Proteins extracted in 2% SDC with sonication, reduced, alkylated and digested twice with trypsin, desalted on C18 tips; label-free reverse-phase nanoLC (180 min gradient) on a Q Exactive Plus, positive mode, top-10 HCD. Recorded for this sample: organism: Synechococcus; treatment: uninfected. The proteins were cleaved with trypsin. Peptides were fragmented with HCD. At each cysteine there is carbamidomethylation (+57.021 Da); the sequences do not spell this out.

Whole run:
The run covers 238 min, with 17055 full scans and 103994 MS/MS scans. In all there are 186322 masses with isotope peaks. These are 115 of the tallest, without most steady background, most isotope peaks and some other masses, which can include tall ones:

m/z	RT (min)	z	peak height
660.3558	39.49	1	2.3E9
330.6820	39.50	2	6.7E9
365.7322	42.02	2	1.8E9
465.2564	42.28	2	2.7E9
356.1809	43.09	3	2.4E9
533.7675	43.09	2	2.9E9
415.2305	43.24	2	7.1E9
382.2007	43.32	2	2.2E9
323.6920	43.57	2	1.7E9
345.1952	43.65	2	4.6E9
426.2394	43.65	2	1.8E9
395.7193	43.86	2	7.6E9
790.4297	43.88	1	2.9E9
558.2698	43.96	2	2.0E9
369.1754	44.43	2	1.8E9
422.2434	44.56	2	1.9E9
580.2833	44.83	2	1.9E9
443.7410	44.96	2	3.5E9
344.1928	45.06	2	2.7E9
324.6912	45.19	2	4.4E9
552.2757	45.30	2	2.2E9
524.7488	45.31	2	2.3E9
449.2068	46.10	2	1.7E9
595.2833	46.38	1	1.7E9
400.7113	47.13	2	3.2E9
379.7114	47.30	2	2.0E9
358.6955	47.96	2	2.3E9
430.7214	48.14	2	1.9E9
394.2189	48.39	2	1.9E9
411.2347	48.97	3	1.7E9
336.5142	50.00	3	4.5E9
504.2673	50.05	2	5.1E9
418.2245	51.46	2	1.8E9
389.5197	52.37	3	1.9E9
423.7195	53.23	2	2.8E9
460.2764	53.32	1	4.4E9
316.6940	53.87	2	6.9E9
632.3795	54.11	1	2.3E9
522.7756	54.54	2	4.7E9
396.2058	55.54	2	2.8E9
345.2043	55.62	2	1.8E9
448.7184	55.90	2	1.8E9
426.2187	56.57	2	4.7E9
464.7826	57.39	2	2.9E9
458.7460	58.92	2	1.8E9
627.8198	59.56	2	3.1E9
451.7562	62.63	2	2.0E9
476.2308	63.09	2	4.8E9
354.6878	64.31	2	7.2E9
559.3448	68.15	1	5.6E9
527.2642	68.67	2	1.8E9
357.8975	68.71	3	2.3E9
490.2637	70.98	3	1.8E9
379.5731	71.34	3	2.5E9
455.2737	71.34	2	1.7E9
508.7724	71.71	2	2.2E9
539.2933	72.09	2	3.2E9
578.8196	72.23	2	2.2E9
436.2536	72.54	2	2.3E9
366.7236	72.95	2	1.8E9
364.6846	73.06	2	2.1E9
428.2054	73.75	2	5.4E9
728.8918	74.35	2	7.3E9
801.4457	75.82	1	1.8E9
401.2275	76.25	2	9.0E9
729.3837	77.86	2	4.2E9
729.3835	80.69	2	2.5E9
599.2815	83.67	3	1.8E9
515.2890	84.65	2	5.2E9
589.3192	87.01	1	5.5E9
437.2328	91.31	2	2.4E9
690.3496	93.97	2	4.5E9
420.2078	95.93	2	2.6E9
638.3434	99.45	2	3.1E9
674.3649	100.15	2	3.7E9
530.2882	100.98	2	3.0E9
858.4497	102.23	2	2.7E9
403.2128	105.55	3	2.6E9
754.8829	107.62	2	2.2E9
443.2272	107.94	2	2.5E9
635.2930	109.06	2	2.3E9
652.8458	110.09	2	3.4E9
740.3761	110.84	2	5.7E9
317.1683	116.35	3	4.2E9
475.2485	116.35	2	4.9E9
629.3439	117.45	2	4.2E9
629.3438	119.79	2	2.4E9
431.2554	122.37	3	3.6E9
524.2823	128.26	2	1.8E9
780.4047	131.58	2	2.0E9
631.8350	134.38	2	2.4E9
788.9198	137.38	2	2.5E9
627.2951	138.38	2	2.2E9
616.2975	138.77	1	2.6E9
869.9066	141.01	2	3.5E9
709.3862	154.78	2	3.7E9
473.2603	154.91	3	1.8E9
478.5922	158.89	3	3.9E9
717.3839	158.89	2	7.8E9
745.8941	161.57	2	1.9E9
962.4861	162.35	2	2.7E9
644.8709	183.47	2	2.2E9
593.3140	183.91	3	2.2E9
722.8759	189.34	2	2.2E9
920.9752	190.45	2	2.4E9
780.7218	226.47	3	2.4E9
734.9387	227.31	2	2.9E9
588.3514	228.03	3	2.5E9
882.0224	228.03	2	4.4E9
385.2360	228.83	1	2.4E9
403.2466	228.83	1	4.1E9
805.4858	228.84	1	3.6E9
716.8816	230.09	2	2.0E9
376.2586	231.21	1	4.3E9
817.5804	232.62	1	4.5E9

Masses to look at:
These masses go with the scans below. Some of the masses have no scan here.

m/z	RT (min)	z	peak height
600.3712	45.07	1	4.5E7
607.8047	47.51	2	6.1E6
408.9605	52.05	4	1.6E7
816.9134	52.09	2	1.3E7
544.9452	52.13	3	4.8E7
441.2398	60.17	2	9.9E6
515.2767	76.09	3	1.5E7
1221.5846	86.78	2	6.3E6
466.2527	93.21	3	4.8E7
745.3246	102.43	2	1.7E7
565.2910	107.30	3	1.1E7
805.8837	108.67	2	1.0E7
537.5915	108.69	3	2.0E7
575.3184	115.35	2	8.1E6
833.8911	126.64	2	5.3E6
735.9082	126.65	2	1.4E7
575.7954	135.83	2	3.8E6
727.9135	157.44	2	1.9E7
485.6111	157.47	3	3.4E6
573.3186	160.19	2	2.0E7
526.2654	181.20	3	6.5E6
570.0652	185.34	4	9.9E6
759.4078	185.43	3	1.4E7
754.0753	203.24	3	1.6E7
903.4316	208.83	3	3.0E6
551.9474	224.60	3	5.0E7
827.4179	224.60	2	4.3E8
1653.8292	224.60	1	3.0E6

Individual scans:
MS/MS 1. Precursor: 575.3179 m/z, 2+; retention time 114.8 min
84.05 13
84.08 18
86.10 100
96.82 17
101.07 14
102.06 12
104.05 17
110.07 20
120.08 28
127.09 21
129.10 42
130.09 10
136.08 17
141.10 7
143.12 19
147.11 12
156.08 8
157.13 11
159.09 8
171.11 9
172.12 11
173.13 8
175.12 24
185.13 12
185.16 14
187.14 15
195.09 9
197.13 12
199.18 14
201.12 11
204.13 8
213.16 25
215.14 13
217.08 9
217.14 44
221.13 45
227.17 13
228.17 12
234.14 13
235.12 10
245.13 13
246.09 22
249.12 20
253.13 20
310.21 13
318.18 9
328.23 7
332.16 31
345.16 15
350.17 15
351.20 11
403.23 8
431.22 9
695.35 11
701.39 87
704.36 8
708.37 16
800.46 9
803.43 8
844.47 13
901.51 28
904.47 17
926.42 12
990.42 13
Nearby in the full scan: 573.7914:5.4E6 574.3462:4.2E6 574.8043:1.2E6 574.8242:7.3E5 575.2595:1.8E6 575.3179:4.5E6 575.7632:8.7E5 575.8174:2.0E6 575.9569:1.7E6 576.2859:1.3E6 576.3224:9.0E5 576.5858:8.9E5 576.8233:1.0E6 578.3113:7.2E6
Match: TFTVPIQSTR
Estimated probability: 90%
Ions assigned:
- y1, 175.12
- y6, 701.39
- y6^2, 351.20
- y7, 800.46
- y8, 901.51
- b2, 249.12
- b3, 350.17
- b3-H2O, 332.16
- a2, 221.13
- internal VPI, 310.21
- Q-NH3 immonium, 84.05
- L/I immonium, 86.10
- Q immonium, 101.07
- F immonium, 120.08

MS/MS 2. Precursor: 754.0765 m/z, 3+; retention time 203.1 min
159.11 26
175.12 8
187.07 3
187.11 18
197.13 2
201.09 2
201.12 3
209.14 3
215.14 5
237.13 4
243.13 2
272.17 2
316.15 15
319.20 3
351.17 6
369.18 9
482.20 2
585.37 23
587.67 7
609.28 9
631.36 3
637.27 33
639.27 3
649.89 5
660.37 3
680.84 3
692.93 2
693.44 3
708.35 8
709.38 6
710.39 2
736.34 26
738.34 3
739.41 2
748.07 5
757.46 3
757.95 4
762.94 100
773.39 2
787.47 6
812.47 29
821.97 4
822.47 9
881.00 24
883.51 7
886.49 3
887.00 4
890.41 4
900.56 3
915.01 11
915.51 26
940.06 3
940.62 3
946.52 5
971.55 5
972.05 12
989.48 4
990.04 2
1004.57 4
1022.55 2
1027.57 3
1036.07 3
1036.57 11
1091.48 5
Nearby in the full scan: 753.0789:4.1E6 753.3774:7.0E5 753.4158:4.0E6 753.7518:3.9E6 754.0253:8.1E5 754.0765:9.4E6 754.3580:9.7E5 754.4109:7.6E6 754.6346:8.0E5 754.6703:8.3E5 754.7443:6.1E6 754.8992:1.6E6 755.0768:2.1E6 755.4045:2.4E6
Match: [-17.0265]-QGLSMHVPEELRLPTLTTVR
Estimated probability: 99%
Ions assigned:
- y1, 175.12
- y7, 787.47
- y8, 900.56
- y10^2, 585.37
- y11^2, 649.89
- y13^2, 762.94
- y14^2, 812.47
- y15^2, 881.00
- y16^2, 946.52
- y17^2, 990.04
- y17^3, 660.37
- b4, 369.18
- b6, 637.27
- b7, 736.34
- b10, 1091.48
- b12^2, 680.84
- b4-H2O, 351.17
- b5-H2O, 482.20
- a6, 609.28
- a7, 708.35
- parent-H2O^3, 748.07
- internal VP, 197.13
- internal LS, 201.12
- internal HV-CO, 209.14
- internal TL, 215.14
- internal HV, 237.13
- internal EL, 243.13

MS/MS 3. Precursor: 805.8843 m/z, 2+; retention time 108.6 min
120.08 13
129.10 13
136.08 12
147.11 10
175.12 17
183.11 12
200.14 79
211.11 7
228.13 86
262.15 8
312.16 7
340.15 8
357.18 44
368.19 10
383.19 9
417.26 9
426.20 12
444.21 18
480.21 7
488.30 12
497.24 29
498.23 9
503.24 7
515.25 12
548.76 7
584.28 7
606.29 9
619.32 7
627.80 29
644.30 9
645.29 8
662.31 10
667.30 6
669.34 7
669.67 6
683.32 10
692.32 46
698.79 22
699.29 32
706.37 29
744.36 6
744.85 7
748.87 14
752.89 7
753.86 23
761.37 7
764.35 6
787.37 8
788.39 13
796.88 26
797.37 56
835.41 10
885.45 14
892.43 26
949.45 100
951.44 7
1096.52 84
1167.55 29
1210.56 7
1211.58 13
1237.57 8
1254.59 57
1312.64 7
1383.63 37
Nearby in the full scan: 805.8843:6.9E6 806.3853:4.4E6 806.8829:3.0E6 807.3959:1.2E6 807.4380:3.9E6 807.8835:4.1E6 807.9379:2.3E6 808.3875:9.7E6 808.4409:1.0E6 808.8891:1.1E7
Match: NLESAFGGESMANRK
Estimated probability: 99%
Ions assigned:
- y1, 147.11
- y3, 417.26
- y4, 488.30
- y6, 706.37
- y7, 835.41
- y8, 892.43
- y9, 949.45
- y10, 1096.52
- y10^2, 548.76
- y11, 1167.55
- y11^2, 584.28
- y12, 1254.59
- y12^2, 627.80
- y13, 1383.63
- y13^2, 692.32
- y14^2, 748.87
- b2, 228.13
- b3, 357.18
- b4, 444.21
- b5, 515.25
- b6, 662.31
- y1-H2O, 129.10
- y12-NH3, 1237.57
- y13-H2O^2, 683.32
- b2-NH3, 211.11
- b3-NH3, 340.15
- b4-H2O, 426.20
- b5-H2O, 497.24
- b6-H2O, 644.30
- b6-NH3, 645.29
- a2, 200.14
- parent-H2O^2, 796.88
- parent-NH3^2, 797.37
- F immonium, 120.08

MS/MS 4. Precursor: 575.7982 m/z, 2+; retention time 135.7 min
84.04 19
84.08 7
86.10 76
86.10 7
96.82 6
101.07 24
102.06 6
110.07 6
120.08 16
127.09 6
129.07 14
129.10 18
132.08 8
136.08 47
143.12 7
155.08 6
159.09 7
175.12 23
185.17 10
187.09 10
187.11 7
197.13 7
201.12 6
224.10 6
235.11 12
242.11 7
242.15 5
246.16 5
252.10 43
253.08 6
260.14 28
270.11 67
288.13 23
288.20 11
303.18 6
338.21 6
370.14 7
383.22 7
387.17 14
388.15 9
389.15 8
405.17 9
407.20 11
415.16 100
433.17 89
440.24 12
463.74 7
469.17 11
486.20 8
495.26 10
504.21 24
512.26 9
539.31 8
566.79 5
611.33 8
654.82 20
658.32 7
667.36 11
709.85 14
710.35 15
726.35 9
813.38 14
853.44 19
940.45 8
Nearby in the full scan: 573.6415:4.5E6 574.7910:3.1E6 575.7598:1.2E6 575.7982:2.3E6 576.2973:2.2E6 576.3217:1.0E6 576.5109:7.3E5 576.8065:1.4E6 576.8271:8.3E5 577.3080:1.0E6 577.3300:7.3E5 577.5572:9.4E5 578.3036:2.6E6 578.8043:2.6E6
Match: [-17.0265]-QLLSDVEHAR
Estimated probability: 99%
Ions assigned:
- y1, 175.12
- y2, 246.16
- y3, 383.22
- y4, 512.26
- y5, 611.33
- y6, 726.35
- y7, 813.38
- y7^2, 407.20
- y8^2, 463.74
- b3, 338.21
- a1, 84.04
- a2, 197.13
- parent-H2O^2, 566.79
- L/I immonium, 86.10
- Q immonium, 101.07
- E immonium, 102.06
- H immonium, 110.07

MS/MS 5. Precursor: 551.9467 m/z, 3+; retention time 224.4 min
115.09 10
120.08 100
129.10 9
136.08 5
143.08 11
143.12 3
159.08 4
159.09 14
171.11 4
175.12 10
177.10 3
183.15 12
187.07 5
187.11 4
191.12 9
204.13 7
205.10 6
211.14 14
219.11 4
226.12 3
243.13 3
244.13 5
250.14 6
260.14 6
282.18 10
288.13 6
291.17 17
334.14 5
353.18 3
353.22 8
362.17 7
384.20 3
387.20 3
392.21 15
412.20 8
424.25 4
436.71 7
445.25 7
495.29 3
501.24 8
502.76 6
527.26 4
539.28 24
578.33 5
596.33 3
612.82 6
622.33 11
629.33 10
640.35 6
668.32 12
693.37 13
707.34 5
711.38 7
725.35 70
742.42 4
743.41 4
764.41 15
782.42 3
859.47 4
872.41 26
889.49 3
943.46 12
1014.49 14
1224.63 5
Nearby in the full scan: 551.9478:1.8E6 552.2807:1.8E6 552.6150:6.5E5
Match: AATWPLAAFGEFTSGK
Estimated probability: 99%
Ions assigned:
- y2, 204.13
- y3, 291.17
- y4, 392.21
- y5, 539.28
- y6, 668.32
- y7, 725.35
- y8, 872.41
- y8^2, 436.71
- y9, 943.46
- y10, 1014.49
- y12, 1224.63
- y12^2, 612.82
- b2, 143.08
- b3, 244.13
- b5, 527.26
- b6, 640.35
- b7, 711.38
- b8, 782.42
- y1-H2O, 129.10
- y2-NH3, 187.11
- y7-H2O, 707.34
- b3-H2O, 226.12
- b4-H2O, 412.20
- b6-H2O, 622.33
- b7-H2O, 693.37
- b8-H2O, 764.41
- a2, 115.09
- internal GE-CO, 159.08
- internal FG-CO, 177.10
- internal PL-CO, 183.15
- internal GE, 187.07
- internal AF-CO, 191.12
- internal FG, 205.10
- internal PL, 211.14
- internal AF, 219.11
- internal TW-CO, 260.14
- internal PLA, 282.18
- internal TW, 288.13
- internal FGE, 334.14
- internal PLAA, 353.22
- F immonium, 120.08
- W immonium, 159.09

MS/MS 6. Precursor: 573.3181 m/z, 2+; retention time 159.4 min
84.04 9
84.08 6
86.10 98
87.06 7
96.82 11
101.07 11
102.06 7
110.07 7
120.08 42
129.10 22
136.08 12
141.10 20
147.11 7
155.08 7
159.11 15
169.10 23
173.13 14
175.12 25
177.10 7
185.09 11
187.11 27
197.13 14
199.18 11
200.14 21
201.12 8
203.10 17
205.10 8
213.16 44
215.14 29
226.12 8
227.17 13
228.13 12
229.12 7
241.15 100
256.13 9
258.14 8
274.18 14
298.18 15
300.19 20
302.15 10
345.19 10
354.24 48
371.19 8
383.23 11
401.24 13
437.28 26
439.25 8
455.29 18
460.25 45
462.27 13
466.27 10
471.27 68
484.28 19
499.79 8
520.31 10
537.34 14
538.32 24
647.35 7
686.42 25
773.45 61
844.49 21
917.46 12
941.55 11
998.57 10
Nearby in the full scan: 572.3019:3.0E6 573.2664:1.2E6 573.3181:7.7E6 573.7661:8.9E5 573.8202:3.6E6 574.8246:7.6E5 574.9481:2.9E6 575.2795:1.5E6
Match: FGPASLLGVER
Estimated probability: 99%
Ions assigned:
- y1, 175.12
- y4, 460.25
- y6, 686.42
- y7, 773.45
- y8, 844.49
- y9, 941.55
- y9^2, 471.27
- y10, 998.57
- y10^2, 499.79
- b2, 205.10
- b3, 302.15
- y9-H2O^2, 462.27
- a2, 177.10
- internal GPA, 226.12
- internal PAS, 256.13
- E-H2O immonium, 84.04
- L/I immonium, 86.10
- E immonium, 102.06
- F immonium, 120.08

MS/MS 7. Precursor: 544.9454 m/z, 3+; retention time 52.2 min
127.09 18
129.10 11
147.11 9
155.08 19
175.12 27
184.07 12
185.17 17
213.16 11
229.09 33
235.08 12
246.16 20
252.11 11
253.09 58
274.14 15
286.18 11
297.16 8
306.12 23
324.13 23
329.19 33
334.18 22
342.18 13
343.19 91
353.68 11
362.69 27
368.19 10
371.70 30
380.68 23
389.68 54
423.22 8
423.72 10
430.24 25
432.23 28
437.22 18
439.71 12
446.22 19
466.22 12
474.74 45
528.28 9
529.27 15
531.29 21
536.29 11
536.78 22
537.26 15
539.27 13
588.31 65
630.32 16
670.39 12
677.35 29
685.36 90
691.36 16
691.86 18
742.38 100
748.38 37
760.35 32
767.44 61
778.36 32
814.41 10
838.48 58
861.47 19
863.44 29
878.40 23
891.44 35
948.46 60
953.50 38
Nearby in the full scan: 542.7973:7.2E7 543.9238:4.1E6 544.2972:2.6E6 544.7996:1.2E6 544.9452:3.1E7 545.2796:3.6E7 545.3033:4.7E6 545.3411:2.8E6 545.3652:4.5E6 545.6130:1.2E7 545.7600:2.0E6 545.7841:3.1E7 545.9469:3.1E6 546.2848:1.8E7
Match: NHREPGSIGPGTTPGR
Estimated probability: 99%
Ions assigned:
- y1, 175.12
- y3, 329.19
- y4, 430.24
- y5, 531.29
- y6, 588.31
- y7, 685.36
- y7^2, 343.19
- y8, 742.38
- y8^2, 371.70
- y14^2, 691.36
- b2, 252.11
- b7, 778.36
- b7^2, 389.68
- b8, 891.44
- b8^2, 446.22
- b9, 948.46
- b9^2, 474.74
- y7-H2O^2, 334.18
- y8-H2O^2, 362.69
- b2-NH3, 235.08
- b7-H2O, 760.35
- b7-H2O^2, 380.68
- b8-H2O^2, 437.22
- b9-NH3^2, 466.22
- a8, 863.44
- parent-NH3^3, 539.27
- internal PG-CO, 127.09
- internal PG, 155.08
- y14^2 13C, 691.86

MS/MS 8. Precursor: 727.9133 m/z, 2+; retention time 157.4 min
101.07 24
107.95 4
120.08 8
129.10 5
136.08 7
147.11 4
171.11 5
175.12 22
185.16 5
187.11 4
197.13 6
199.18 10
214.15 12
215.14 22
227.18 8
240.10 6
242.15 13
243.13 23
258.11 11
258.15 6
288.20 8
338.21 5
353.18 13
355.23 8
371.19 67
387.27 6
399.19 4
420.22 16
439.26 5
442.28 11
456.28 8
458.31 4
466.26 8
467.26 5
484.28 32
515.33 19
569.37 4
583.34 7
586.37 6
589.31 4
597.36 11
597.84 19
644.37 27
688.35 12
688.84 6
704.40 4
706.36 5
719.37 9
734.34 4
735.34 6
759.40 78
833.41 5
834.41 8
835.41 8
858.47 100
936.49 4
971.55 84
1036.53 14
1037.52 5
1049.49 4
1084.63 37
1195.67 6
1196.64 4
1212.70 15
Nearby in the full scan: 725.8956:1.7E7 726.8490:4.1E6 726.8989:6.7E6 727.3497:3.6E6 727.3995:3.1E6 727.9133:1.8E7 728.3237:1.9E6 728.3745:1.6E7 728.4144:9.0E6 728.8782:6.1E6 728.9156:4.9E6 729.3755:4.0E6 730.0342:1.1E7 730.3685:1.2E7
Match: IEQLLVDEGAVIR
Estimated probability: 99%
Ions assigned:
- y1, 175.12
- y2, 288.20
- y3, 387.27
- y4, 458.31
- y5, 515.33
- y6, 644.37
- y7, 759.40
- y8, 858.47
- y9, 971.55
- y10, 1084.63
- y11, 1212.70
- b2, 243.13
- b3, 371.19
- b4, 484.28
- b5, 597.36
- y11-NH3, 1195.67
- y11-H2O^2, 597.84
- b3-H2O, 353.18
- b4-H2O, 466.26
- a2, 215.14
- a4, 456.28
- a5, 569.37
- internal AV, 171.11
- internal LL-CO, 199.18
- internal QL-CO, 214.15
- internal LL, 227.18
- internal EQ-H2O, 240.10
- internal QL, 242.15
- internal EQ, 258.11
- internal QLL, 355.23
- Q immonium, 101.07

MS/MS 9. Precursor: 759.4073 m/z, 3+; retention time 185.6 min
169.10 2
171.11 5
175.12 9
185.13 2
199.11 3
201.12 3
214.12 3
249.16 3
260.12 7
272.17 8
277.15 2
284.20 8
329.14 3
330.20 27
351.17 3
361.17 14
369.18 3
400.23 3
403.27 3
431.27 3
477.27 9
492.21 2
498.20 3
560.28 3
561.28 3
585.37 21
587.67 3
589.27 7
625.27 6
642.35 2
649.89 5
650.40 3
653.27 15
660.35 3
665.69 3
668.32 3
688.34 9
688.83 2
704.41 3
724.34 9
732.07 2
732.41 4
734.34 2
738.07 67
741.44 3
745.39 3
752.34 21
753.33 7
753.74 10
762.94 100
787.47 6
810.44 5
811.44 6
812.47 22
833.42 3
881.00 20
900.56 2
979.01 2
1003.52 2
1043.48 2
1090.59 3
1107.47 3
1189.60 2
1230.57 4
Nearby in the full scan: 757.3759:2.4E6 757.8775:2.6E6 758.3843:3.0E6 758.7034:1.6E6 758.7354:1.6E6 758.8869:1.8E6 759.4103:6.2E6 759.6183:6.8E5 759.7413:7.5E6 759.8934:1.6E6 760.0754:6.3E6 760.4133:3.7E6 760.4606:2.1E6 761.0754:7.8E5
Against scan 2, the neutral mass is about 15.99 Da heavier. Recurring here: that scan's b4, y1, y7, y10^2, y11^2, y13^2, y14^2 and y15^2. Shifted by that mass, divided by the ion's charge: that scan's b6 to 653.27, b7 to 752.34, b10 to 1107.47, b12^2 to 688.83, y17^3 to 665.69.
Match: [-17.0265]-QGLSM[+15.9949]HVPEELRLPTLTTVR
Estimated probability: 90%
Ions assigned:
- y1, 175.12
- y7, 787.47
- y10^2, 585.37
- y11^2, 649.89
- y13^2, 762.94
- y14^2, 812.47
- y15^2, 881.00
- y17^3, 665.69
- b4, 369.18
- b6, 653.27
- b7, 752.34
- b10, 1107.47
- b12^2, 688.83
- b4-H2O, 351.17
- b5-H2O, 498.20
- b6-CH4SO, 589.27
- b7-CH4SO, 688.34
- b10-CH4SO, 1043.48
- a7, 724.34
- parent-CH4SO^3, 738.07
- internal GL, 171.11
- internal PT, 199.11
- internal LS, 201.12

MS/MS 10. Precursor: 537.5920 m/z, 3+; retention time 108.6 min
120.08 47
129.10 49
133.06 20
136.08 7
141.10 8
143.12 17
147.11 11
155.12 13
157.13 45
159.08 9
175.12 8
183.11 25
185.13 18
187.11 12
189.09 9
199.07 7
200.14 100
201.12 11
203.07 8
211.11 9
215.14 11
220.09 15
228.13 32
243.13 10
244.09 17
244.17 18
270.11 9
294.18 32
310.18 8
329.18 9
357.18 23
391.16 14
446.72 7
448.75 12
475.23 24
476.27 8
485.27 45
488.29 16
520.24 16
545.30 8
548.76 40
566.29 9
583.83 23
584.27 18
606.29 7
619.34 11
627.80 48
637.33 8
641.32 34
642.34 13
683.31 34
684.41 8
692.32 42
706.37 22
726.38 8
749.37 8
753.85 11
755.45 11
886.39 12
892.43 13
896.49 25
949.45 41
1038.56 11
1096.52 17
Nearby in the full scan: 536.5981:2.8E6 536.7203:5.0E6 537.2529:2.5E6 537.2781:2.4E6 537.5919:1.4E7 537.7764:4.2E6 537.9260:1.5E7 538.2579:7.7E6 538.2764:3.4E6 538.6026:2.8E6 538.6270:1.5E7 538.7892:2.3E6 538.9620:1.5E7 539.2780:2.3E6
The same neutral mass as scan 3, in a different charge state and at about the same time. Recurring here: that scan's y4, y6, y8, y9, y10, y10^2, y12^2 and y13^2.
Match: NLESAFGGESMANRK
Estimated probability: 99%
Ions assigned:
- y1, 147.11
- y4, 488.29
- y5, 619.34
- y6, 706.37
- y8, 892.43
- y8^2, 446.72
- y9, 949.45
- y9^2, 475.23
- y10, 1096.52
- y10^2, 548.76
- y12^2, 627.80
- y13^2, 692.32
- b2, 228.13
- b3, 357.18
- y1-H2O, 129.10
- y13-H2O^2, 683.31
- b2-NH3, 211.11
- a2, 200.14
- a3, 329.18
- internal SA, 159.08
- internal LE-CO, 215.14
- internal LE, 243.13
- internal GGE, 244.09
- internal FGGE, 391.16
- F immonium, 120.08

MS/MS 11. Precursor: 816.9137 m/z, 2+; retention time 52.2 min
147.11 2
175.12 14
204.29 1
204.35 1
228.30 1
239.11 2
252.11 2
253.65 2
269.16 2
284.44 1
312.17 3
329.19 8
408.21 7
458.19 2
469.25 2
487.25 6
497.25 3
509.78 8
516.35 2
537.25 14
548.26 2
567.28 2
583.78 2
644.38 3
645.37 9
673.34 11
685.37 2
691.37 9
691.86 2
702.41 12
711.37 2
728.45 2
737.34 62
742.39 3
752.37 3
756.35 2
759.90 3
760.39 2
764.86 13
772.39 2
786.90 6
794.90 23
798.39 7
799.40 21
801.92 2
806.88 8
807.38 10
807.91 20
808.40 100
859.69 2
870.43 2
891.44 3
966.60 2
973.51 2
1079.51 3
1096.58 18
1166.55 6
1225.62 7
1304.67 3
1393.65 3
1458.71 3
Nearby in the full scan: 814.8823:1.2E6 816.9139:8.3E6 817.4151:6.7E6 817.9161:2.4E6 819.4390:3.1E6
Same neutral mass as scan 7, at another charge and at about the same time. Recurring here: that scan's b2, b8, y1, y3, y7, y8 and y14^2.
Match: NHREPGSIGPGTTPGR
Estimated probability: 99%
Ions assigned:
- y1, 175.12
- y3, 329.19
- y7, 685.37
- y8, 742.39
- y12, 1096.58
- y13, 1225.62
- y14^2, 691.37
- y15^2, 759.90
- b2, 252.11
- b3, 408.21
- b4, 537.25
- b8, 891.44
- b15, 1458.71
- y3-NH3, 312.17
- parent-H2O^2, 807.91
- parent-NH3^2, 808.40

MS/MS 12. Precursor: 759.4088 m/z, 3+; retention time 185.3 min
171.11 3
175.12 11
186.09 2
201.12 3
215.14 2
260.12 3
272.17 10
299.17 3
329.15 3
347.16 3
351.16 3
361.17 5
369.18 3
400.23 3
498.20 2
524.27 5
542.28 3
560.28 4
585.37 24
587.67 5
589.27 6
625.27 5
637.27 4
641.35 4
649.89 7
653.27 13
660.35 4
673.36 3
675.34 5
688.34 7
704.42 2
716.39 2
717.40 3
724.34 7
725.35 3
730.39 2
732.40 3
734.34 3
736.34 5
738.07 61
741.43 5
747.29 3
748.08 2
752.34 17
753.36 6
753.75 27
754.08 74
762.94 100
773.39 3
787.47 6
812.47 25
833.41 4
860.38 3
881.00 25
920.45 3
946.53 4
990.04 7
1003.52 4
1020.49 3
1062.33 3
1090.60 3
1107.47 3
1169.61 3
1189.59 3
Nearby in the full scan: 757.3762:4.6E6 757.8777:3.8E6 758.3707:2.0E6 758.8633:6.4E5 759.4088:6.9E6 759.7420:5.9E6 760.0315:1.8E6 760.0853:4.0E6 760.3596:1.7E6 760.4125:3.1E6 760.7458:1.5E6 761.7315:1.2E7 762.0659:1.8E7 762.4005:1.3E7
Same precursor as scan 9 and at about the same time. Shared peaks include scan 9's b10, y1, y7, y10^2, y11^2, y13^2, y14^2 and y15^2.
Match: [-17.0265]-QGLSM[+15.9949]HVPEELRLPTLTTVR
Estimated probability: 90%
Ions assigned:
- y1, 175.12
- y7, 787.47
- y10^2, 585.37
- y11^2, 649.89
- y13^2, 762.94
- y14^2, 812.47
- y15^2, 881.00
- b4, 369.18
- b6, 653.27
- b7, 752.34
- b10, 1107.47
- b4-H2O, 351.16
- b5-H2O, 498.20
- b6-CH4SO, 589.27
- b7-CH4SO, 688.34
- a7, 724.34
- parent-CH4SO^3, 738.07
- internal GL, 171.11
- internal LS, 201.12
- internal TL, 215.14

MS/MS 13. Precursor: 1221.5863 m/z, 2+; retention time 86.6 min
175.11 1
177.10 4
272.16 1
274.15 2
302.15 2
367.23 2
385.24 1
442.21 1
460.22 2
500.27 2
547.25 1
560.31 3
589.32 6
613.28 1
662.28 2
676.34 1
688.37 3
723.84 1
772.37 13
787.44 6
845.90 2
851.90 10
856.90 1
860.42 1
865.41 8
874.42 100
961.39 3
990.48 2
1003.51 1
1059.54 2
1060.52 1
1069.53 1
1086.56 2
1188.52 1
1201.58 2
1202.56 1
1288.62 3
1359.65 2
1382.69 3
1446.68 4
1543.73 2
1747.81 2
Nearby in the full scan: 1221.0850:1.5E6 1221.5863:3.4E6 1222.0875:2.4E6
Match: unassigned

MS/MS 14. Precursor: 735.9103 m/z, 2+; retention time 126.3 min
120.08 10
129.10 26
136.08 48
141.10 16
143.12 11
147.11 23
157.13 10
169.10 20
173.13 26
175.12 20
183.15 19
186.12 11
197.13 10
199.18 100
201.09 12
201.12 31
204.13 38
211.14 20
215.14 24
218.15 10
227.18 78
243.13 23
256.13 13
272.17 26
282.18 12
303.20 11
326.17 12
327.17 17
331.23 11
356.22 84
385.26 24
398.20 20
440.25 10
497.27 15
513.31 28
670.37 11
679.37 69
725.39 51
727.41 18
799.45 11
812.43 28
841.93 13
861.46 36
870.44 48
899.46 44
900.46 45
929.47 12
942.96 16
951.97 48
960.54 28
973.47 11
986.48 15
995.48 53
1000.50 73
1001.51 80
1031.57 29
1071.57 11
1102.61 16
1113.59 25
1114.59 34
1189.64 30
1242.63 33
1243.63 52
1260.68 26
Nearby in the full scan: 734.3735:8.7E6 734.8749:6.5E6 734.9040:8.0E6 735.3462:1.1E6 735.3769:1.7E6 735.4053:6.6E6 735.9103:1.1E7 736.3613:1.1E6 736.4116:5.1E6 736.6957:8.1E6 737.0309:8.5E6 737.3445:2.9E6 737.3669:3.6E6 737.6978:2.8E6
Match: IPASAAVNTTVDLAK
Estimated probability: 99%
Ions assigned:
- y1, 147.11
- y2, 218.15
- y3, 331.23
- y8, 861.46
- y9, 960.54
- y10, 1031.57
- y11, 1102.61
- y12, 1189.64
- y13, 1260.68
- y14^2, 679.37
- b2, 211.14
- b3, 282.18
- b5, 440.25
- y1-H2O, 129.10
- y2-NH3, 201.12
- a2, 183.15
- internal PAS, 256.13
- internal PASA, 327.17
- internal PASAA, 398.20
- internal PASAAV, 497.27
Probable co-eluting peptide: IIEITSSPDQPLR, charge 2, m/z 734.90; its peaks: y1 175.12, b2 227.18, b3 356.22, y3 385.26, y4 513.31, y6 725.39, y7 812.43, y8 899.46, y9 1000.50, y10 1113.59, y11 1242.63

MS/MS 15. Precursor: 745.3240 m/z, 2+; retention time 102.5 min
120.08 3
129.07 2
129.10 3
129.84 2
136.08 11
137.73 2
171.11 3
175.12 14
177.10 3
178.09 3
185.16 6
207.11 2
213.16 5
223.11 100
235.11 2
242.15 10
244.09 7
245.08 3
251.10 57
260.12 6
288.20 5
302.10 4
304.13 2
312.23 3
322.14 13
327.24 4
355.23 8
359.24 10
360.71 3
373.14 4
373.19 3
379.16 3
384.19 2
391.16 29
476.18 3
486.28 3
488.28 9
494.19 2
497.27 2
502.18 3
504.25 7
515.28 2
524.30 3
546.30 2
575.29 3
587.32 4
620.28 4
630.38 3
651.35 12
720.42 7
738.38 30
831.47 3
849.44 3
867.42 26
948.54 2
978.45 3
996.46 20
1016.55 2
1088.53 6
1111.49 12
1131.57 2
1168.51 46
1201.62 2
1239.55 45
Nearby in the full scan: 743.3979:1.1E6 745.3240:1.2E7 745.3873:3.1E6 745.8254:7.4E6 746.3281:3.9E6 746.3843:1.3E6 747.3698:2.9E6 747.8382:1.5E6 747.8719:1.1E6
Match: SYAGDEESYEAIR
Estimated probability: 99%
Ions assigned:
- y1, 175.12
- y2, 288.20
- y3, 359.24
- y4, 488.28
- y5, 651.35
- y6, 738.38
- y7, 867.42
- y8, 996.46
- y9, 1111.49
- y10, 1168.51
- y11, 1239.55
- b2, 251.10
- b3, 322.14
- b4, 379.16
- b5, 494.19
- y8-H2O, 978.45
- b3-H2O, 304.13
- b5-H2O, 476.18
- a2, 223.11
- internal AG, 129.07
- internal YA-CO, 207.11
- internal YA, 235.11
- internal AGD, 244.09
- internal DE, 245.08
- internal GDE, 302.10
- internal AGDE, 373.14
- Y immonium, 136.08

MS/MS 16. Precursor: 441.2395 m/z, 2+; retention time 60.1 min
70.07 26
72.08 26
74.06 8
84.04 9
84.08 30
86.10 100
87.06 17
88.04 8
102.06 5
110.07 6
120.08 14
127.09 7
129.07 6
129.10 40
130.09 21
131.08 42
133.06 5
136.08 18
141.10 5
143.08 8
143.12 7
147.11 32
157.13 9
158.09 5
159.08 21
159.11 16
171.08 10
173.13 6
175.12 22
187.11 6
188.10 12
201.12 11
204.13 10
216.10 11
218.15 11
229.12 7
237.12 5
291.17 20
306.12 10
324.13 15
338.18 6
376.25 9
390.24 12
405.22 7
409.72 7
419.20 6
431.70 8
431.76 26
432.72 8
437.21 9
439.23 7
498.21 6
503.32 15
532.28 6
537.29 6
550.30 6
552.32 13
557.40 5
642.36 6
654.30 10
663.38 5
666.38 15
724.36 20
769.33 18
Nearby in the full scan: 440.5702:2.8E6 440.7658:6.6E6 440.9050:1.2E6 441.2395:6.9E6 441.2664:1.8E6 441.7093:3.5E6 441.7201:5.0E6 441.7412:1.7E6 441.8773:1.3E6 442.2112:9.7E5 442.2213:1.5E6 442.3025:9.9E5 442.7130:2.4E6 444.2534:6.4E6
Match: NTYLVSGK
Estimated probability: 99%
Ions assigned:
- y1, 147.11
- y2, 204.13
- y3, 291.17
- y4, 390.24
- y5, 503.32
- y6, 666.38
- b2, 216.10
- y1-H2O, 129.10
- y1-NH3, 130.09
- y2-NH3, 187.11
- a1, 87.06
- a2, 188.10
- parent-NH3^2, 432.72
- V immonium, 72.08
- T immonium, 74.06
- K-NH3 immonium, 84.08
- L/I immonium, 86.10
- Y immonium, 136.08

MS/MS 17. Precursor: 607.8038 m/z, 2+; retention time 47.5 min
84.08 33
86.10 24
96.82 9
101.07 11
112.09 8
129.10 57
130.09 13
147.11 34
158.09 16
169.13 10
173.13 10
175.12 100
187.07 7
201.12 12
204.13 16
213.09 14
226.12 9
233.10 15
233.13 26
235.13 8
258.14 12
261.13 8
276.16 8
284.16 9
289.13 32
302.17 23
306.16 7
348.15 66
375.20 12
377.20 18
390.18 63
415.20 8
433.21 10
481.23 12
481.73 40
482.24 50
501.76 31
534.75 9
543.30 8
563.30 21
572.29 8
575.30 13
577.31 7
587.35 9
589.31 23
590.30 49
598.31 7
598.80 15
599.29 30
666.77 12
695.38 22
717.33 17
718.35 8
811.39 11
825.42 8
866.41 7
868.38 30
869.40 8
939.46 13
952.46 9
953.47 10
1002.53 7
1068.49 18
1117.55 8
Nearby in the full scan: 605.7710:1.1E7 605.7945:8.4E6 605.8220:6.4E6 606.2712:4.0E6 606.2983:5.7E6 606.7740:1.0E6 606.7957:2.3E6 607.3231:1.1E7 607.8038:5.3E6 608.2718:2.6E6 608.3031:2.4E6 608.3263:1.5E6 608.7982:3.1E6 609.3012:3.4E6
Match: PDELRAEQEK
Estimated probability: 99%
Ions assigned:
- y1, 147.11
- y2, 276.16
- y8, 1002.53
- y8^2, 501.76
- y9, 1117.55
- b2, 213.09
- b5^2, 306.16
- b7, 811.39
- b8, 939.46
- b9, 1068.49
- b9^2, 534.75
- y1-H2O, 129.10
- y1-NH3, 130.09
- y2-H2O, 258.14
- parent-H2O^2, 598.80
- parent-NH3^2, 599.29
- K-NH3 immonium, 84.08
- L/I immonium, 86.10
- Q immonium, 101.07
- R-NH3 immonium, 112.09

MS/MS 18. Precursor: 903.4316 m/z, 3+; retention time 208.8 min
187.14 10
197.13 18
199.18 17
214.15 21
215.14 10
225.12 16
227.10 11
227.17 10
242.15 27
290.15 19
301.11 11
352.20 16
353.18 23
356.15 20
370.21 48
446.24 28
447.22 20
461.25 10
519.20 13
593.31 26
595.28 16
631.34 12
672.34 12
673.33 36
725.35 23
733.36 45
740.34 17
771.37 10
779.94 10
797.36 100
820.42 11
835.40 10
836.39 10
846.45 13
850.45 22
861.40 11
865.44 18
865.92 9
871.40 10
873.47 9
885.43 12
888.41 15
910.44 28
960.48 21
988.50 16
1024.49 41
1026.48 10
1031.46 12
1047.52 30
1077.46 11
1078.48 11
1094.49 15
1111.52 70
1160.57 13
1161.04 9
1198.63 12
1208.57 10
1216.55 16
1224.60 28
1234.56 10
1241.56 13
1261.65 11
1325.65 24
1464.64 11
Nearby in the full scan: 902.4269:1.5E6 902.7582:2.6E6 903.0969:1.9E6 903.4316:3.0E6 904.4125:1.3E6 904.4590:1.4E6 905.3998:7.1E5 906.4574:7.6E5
Match: QLQPEEYSTGTFTLSNLGM[+15.9949]FGVDR with an M+2 precursor
Estimated probability: 98%
Ions assigned:
- y2, 290.15
- y4, 446.24
- y5, 593.31
- y6, 740.34
- y7, 797.36
- y8, 910.44
- y9, 1024.49
- y10, 1111.52
- y11, 1224.60
- y12, 1325.65
- b2, 242.15
- b3, 370.21
- b6, 725.35
- b7, 888.41
- b11, 1234.56
- y7-CH4SO, 733.36
- y8-CH4SO, 846.45
- y9-CH4SO, 960.48
- y10-CH4SO, 1047.52
- y10-NH3, 1094.49
- y12-CH4SO, 1261.65
- b2-NH3, 225.12
- b3-H2O, 352.20
- b3-NH3, 353.18
- b11-H2O, 1216.55
- a2, 214.15
- internal TL-CO, 187.14
- internal TL-H2O, 197.13
- internal TL, 215.14
- internal PE, 227.10
- internal PEE, 356.15

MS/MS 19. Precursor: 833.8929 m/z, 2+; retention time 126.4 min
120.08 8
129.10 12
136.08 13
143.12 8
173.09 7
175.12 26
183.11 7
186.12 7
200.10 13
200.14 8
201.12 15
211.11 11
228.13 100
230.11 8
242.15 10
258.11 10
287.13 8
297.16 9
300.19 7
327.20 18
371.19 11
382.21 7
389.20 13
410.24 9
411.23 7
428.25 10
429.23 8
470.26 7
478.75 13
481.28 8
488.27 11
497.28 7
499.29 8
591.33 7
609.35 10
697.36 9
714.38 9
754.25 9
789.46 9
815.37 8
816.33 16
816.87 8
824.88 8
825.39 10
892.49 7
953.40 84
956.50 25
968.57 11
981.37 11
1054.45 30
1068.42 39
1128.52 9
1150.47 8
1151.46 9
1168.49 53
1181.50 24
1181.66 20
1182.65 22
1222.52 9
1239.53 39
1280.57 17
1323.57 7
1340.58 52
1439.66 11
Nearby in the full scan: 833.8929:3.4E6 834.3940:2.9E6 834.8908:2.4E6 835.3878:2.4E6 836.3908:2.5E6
Match: LNVTANTPEEMYER
Estimated probability: 99%
Ions assigned:
- y1, 175.12
- y7, 953.40
- y8, 1054.45
- y9, 1168.49
- y10, 1239.53
- y11, 1340.58
- y12, 1439.66
- b2, 228.13
- b3, 327.20
- b4, 428.25
- b5, 499.29
- b7, 714.38
- y2-NH3, 287.13
- y9-NH3, 1151.46
- b2-NH3, 211.11
- b4-H2O, 410.24
- b4-NH3, 411.23
- b5-H2O, 481.28
- b7-NH3, 697.36
- a2, 200.14
- parent-H2O^2, 824.88
- internal TA, 173.09
- internal VT-H2O, 183.11
- internal VT, 201.12
- Y immonium, 136.08
- parent-H2O^2 13C, 825.39

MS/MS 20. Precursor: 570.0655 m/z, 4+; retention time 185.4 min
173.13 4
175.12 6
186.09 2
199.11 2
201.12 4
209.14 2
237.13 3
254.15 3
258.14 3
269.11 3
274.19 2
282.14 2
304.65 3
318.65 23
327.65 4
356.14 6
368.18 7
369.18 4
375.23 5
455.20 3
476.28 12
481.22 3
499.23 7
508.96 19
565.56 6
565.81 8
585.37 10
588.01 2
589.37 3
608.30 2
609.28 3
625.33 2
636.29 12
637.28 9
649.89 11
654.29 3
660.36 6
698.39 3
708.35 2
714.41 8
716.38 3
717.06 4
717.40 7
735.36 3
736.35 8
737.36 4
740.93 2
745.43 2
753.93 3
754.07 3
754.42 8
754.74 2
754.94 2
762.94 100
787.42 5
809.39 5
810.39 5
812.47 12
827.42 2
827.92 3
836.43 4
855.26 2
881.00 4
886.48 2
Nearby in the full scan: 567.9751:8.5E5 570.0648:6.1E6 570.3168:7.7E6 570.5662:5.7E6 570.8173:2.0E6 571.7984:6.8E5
Compared with scan 2, the neutral mass is about 17.03 Da heavier. Shared peaks include scan 2's y1, y10^2, y11^2, y13^2, y14^2, y15^2 and y17^3.
Match: QGLSMHVPEELRLPTLTTVR
Estimated probability: 99%
Ions assigned:
- y1, 175.12
- y2, 274.19
- y3, 375.23
- y4, 476.28
- y5, 589.37
- y10^2, 585.37
- y11^2, 649.89
- y12^2, 714.41
- y13^2, 762.94
- y13^3, 508.96
- y14^2, 812.47
- y15^2, 881.00
- y17^3, 660.36
- y19^3, 717.06
- b2, 186.09
- b6^2, 327.65
- b3-NH3, 282.14
- b4-NH3, 369.18
- b5-H2O, 499.23
- b6-H2O, 636.29
- b6-NH3, 637.28
- b6-H2O^2, 318.65
- b7-H2O, 735.36
- b7-NH3, 736.35
- b7-H2O^2, 368.18
- b15-NH3^2, 836.43
- parent-H2O^4, 565.56
- parent-NH3^4, 565.81
- internal LS-CO, 173.13
- internal PT, 199.11
- internal LS, 201.12
- internal HV-CO, 209.14
- internal HV, 237.13
- internal GLS, 258.14
- internal MH, 269.11
- internal SMH, 356.14
- internal SMHV, 455.20
- internal PEELR, 625.33
- y19^3 13C, 717.40

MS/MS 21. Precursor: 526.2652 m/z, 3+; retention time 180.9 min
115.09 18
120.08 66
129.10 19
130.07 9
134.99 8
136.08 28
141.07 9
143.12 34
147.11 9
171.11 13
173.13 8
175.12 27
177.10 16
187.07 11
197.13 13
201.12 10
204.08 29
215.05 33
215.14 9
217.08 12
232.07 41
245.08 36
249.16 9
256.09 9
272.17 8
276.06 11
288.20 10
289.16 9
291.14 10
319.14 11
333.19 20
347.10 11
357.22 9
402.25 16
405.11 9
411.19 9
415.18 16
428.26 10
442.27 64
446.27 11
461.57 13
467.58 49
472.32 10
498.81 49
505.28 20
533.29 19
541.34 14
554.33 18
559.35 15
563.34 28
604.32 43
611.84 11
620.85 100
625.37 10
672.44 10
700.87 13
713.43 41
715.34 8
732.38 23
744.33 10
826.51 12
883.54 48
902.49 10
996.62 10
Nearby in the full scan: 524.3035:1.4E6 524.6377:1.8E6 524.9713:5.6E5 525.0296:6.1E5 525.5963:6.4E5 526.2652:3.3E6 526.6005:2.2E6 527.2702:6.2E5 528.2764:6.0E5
Match: no confident match

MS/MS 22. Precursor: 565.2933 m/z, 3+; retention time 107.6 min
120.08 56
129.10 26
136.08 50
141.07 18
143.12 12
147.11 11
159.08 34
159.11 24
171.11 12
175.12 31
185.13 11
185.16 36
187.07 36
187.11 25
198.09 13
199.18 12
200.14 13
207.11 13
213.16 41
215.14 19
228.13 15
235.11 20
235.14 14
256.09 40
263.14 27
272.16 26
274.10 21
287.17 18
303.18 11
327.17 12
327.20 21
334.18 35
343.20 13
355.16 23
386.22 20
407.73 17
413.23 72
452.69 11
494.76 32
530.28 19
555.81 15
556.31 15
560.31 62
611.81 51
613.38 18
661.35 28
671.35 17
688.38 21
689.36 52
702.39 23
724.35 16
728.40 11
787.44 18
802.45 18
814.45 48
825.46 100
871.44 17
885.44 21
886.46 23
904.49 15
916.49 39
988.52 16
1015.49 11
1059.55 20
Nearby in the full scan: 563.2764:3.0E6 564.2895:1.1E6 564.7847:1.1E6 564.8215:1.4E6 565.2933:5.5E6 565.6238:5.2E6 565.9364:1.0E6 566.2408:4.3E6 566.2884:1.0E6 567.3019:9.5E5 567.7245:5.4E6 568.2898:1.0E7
Match: GESVVYAYPDVKPNR
Estimated probability: 90%
Ions assigned:
- y1, 175.12
- y3, 386.22
- y5, 613.38
- y6, 728.40
- y7, 825.46
- y7^2, 413.23
- y8, 988.52
- y8^2, 494.76
- y9, 1059.55
- y9^2, 530.28
- y10^2, 611.81
- y11^2, 661.35
- b2, 187.07
- b3, 274.10
- b3-H2O, 256.09
- b4-H2O, 355.16
- a2, 159.08
- internal VYA, 334.18
- internal DVK, 343.20
- Y immonium, 136.08

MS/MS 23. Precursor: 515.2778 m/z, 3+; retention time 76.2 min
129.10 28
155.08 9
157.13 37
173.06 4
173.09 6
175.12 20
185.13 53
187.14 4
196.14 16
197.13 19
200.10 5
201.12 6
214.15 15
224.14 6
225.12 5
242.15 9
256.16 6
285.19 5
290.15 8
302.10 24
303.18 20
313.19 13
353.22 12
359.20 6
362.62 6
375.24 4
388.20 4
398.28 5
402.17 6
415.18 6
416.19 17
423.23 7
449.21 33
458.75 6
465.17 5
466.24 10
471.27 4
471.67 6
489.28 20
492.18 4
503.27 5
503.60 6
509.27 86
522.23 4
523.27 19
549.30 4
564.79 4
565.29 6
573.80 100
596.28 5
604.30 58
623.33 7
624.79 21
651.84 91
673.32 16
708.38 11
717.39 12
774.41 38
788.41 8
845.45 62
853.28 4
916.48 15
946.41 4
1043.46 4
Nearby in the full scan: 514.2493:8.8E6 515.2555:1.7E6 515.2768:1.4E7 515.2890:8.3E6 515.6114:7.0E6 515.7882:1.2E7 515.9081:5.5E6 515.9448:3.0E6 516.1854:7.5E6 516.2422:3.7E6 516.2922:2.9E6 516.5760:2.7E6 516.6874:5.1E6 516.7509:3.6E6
Match: QLGVTNRPESSLSR
Estimated probability: 99%
Ions assigned:
- y1, 175.12
- y3, 375.24
- y5, 549.30
- y9^2, 523.27
- y10^2, 573.80
- y11^2, 623.33
- y12^2, 651.84
- y13^2, 708.38
- b2, 242.15
- y10-H2O^2, 564.79
- b2-H2O, 224.14
- b2-NH3, 225.12
- a2, 214.15
- parent-H2O^3, 509.27
Probable co-eluting peptide: LAAGLDNVTR, charge 2, m/z 515.29; its peaks: b2 185.13, b3 256.16, b4 313.19, y4 489.28, y5 604.30, y6 717.39, y7 774.41, y8 845.45, y9 916.48

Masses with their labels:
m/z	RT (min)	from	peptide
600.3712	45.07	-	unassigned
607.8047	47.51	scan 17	PDELRAEQEK
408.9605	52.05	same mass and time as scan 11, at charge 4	NHREPGSIGPGTTPGR
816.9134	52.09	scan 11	NHREPGSIGPGTTPGR
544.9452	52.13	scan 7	NHREPGSIGPGTTPGR
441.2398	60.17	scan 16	NTYLVSGK
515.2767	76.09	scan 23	QLGVTNRPESSLSR
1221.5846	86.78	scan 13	unassigned
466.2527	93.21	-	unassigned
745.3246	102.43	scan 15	SYAGDEESYEAIR
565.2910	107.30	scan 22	GESVVYAYPDVKPNR
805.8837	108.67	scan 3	NLESAFGGESMANRK
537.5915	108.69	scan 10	NLESAFGGESMANRK
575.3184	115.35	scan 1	TFTVPIQSTR
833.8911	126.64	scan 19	LNVTANTPEEMYER
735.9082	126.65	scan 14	IPASAAVNTTVDLAK
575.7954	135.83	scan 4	[-17.0265]-QLLSDVEHAR
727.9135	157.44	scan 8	IEQLLVDEGAVIR
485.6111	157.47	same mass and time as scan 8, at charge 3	IEQLLVDEGAVIR
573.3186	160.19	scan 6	FGPASLLGVER
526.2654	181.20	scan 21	unassigned
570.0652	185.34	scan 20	QGLSMHVPEELRLPTLTTVR
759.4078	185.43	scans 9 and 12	[-17.0265]-QGLSM[+15.9949]HVPEELRLPTLTTVR
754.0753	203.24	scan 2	[-17.0265]-QGLSMHVPEELRLPTLTTVR
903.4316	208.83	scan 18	QLQPEEYSTGTFTLSNLGM[+15.9949]FGVDR with an M+2 precursor
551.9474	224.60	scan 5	AATWPLAAFGEFTSGK
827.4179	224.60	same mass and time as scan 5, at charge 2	AATWPLAAFGEFTSGK
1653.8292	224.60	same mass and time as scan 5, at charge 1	AATWPLAAFGEFTSGK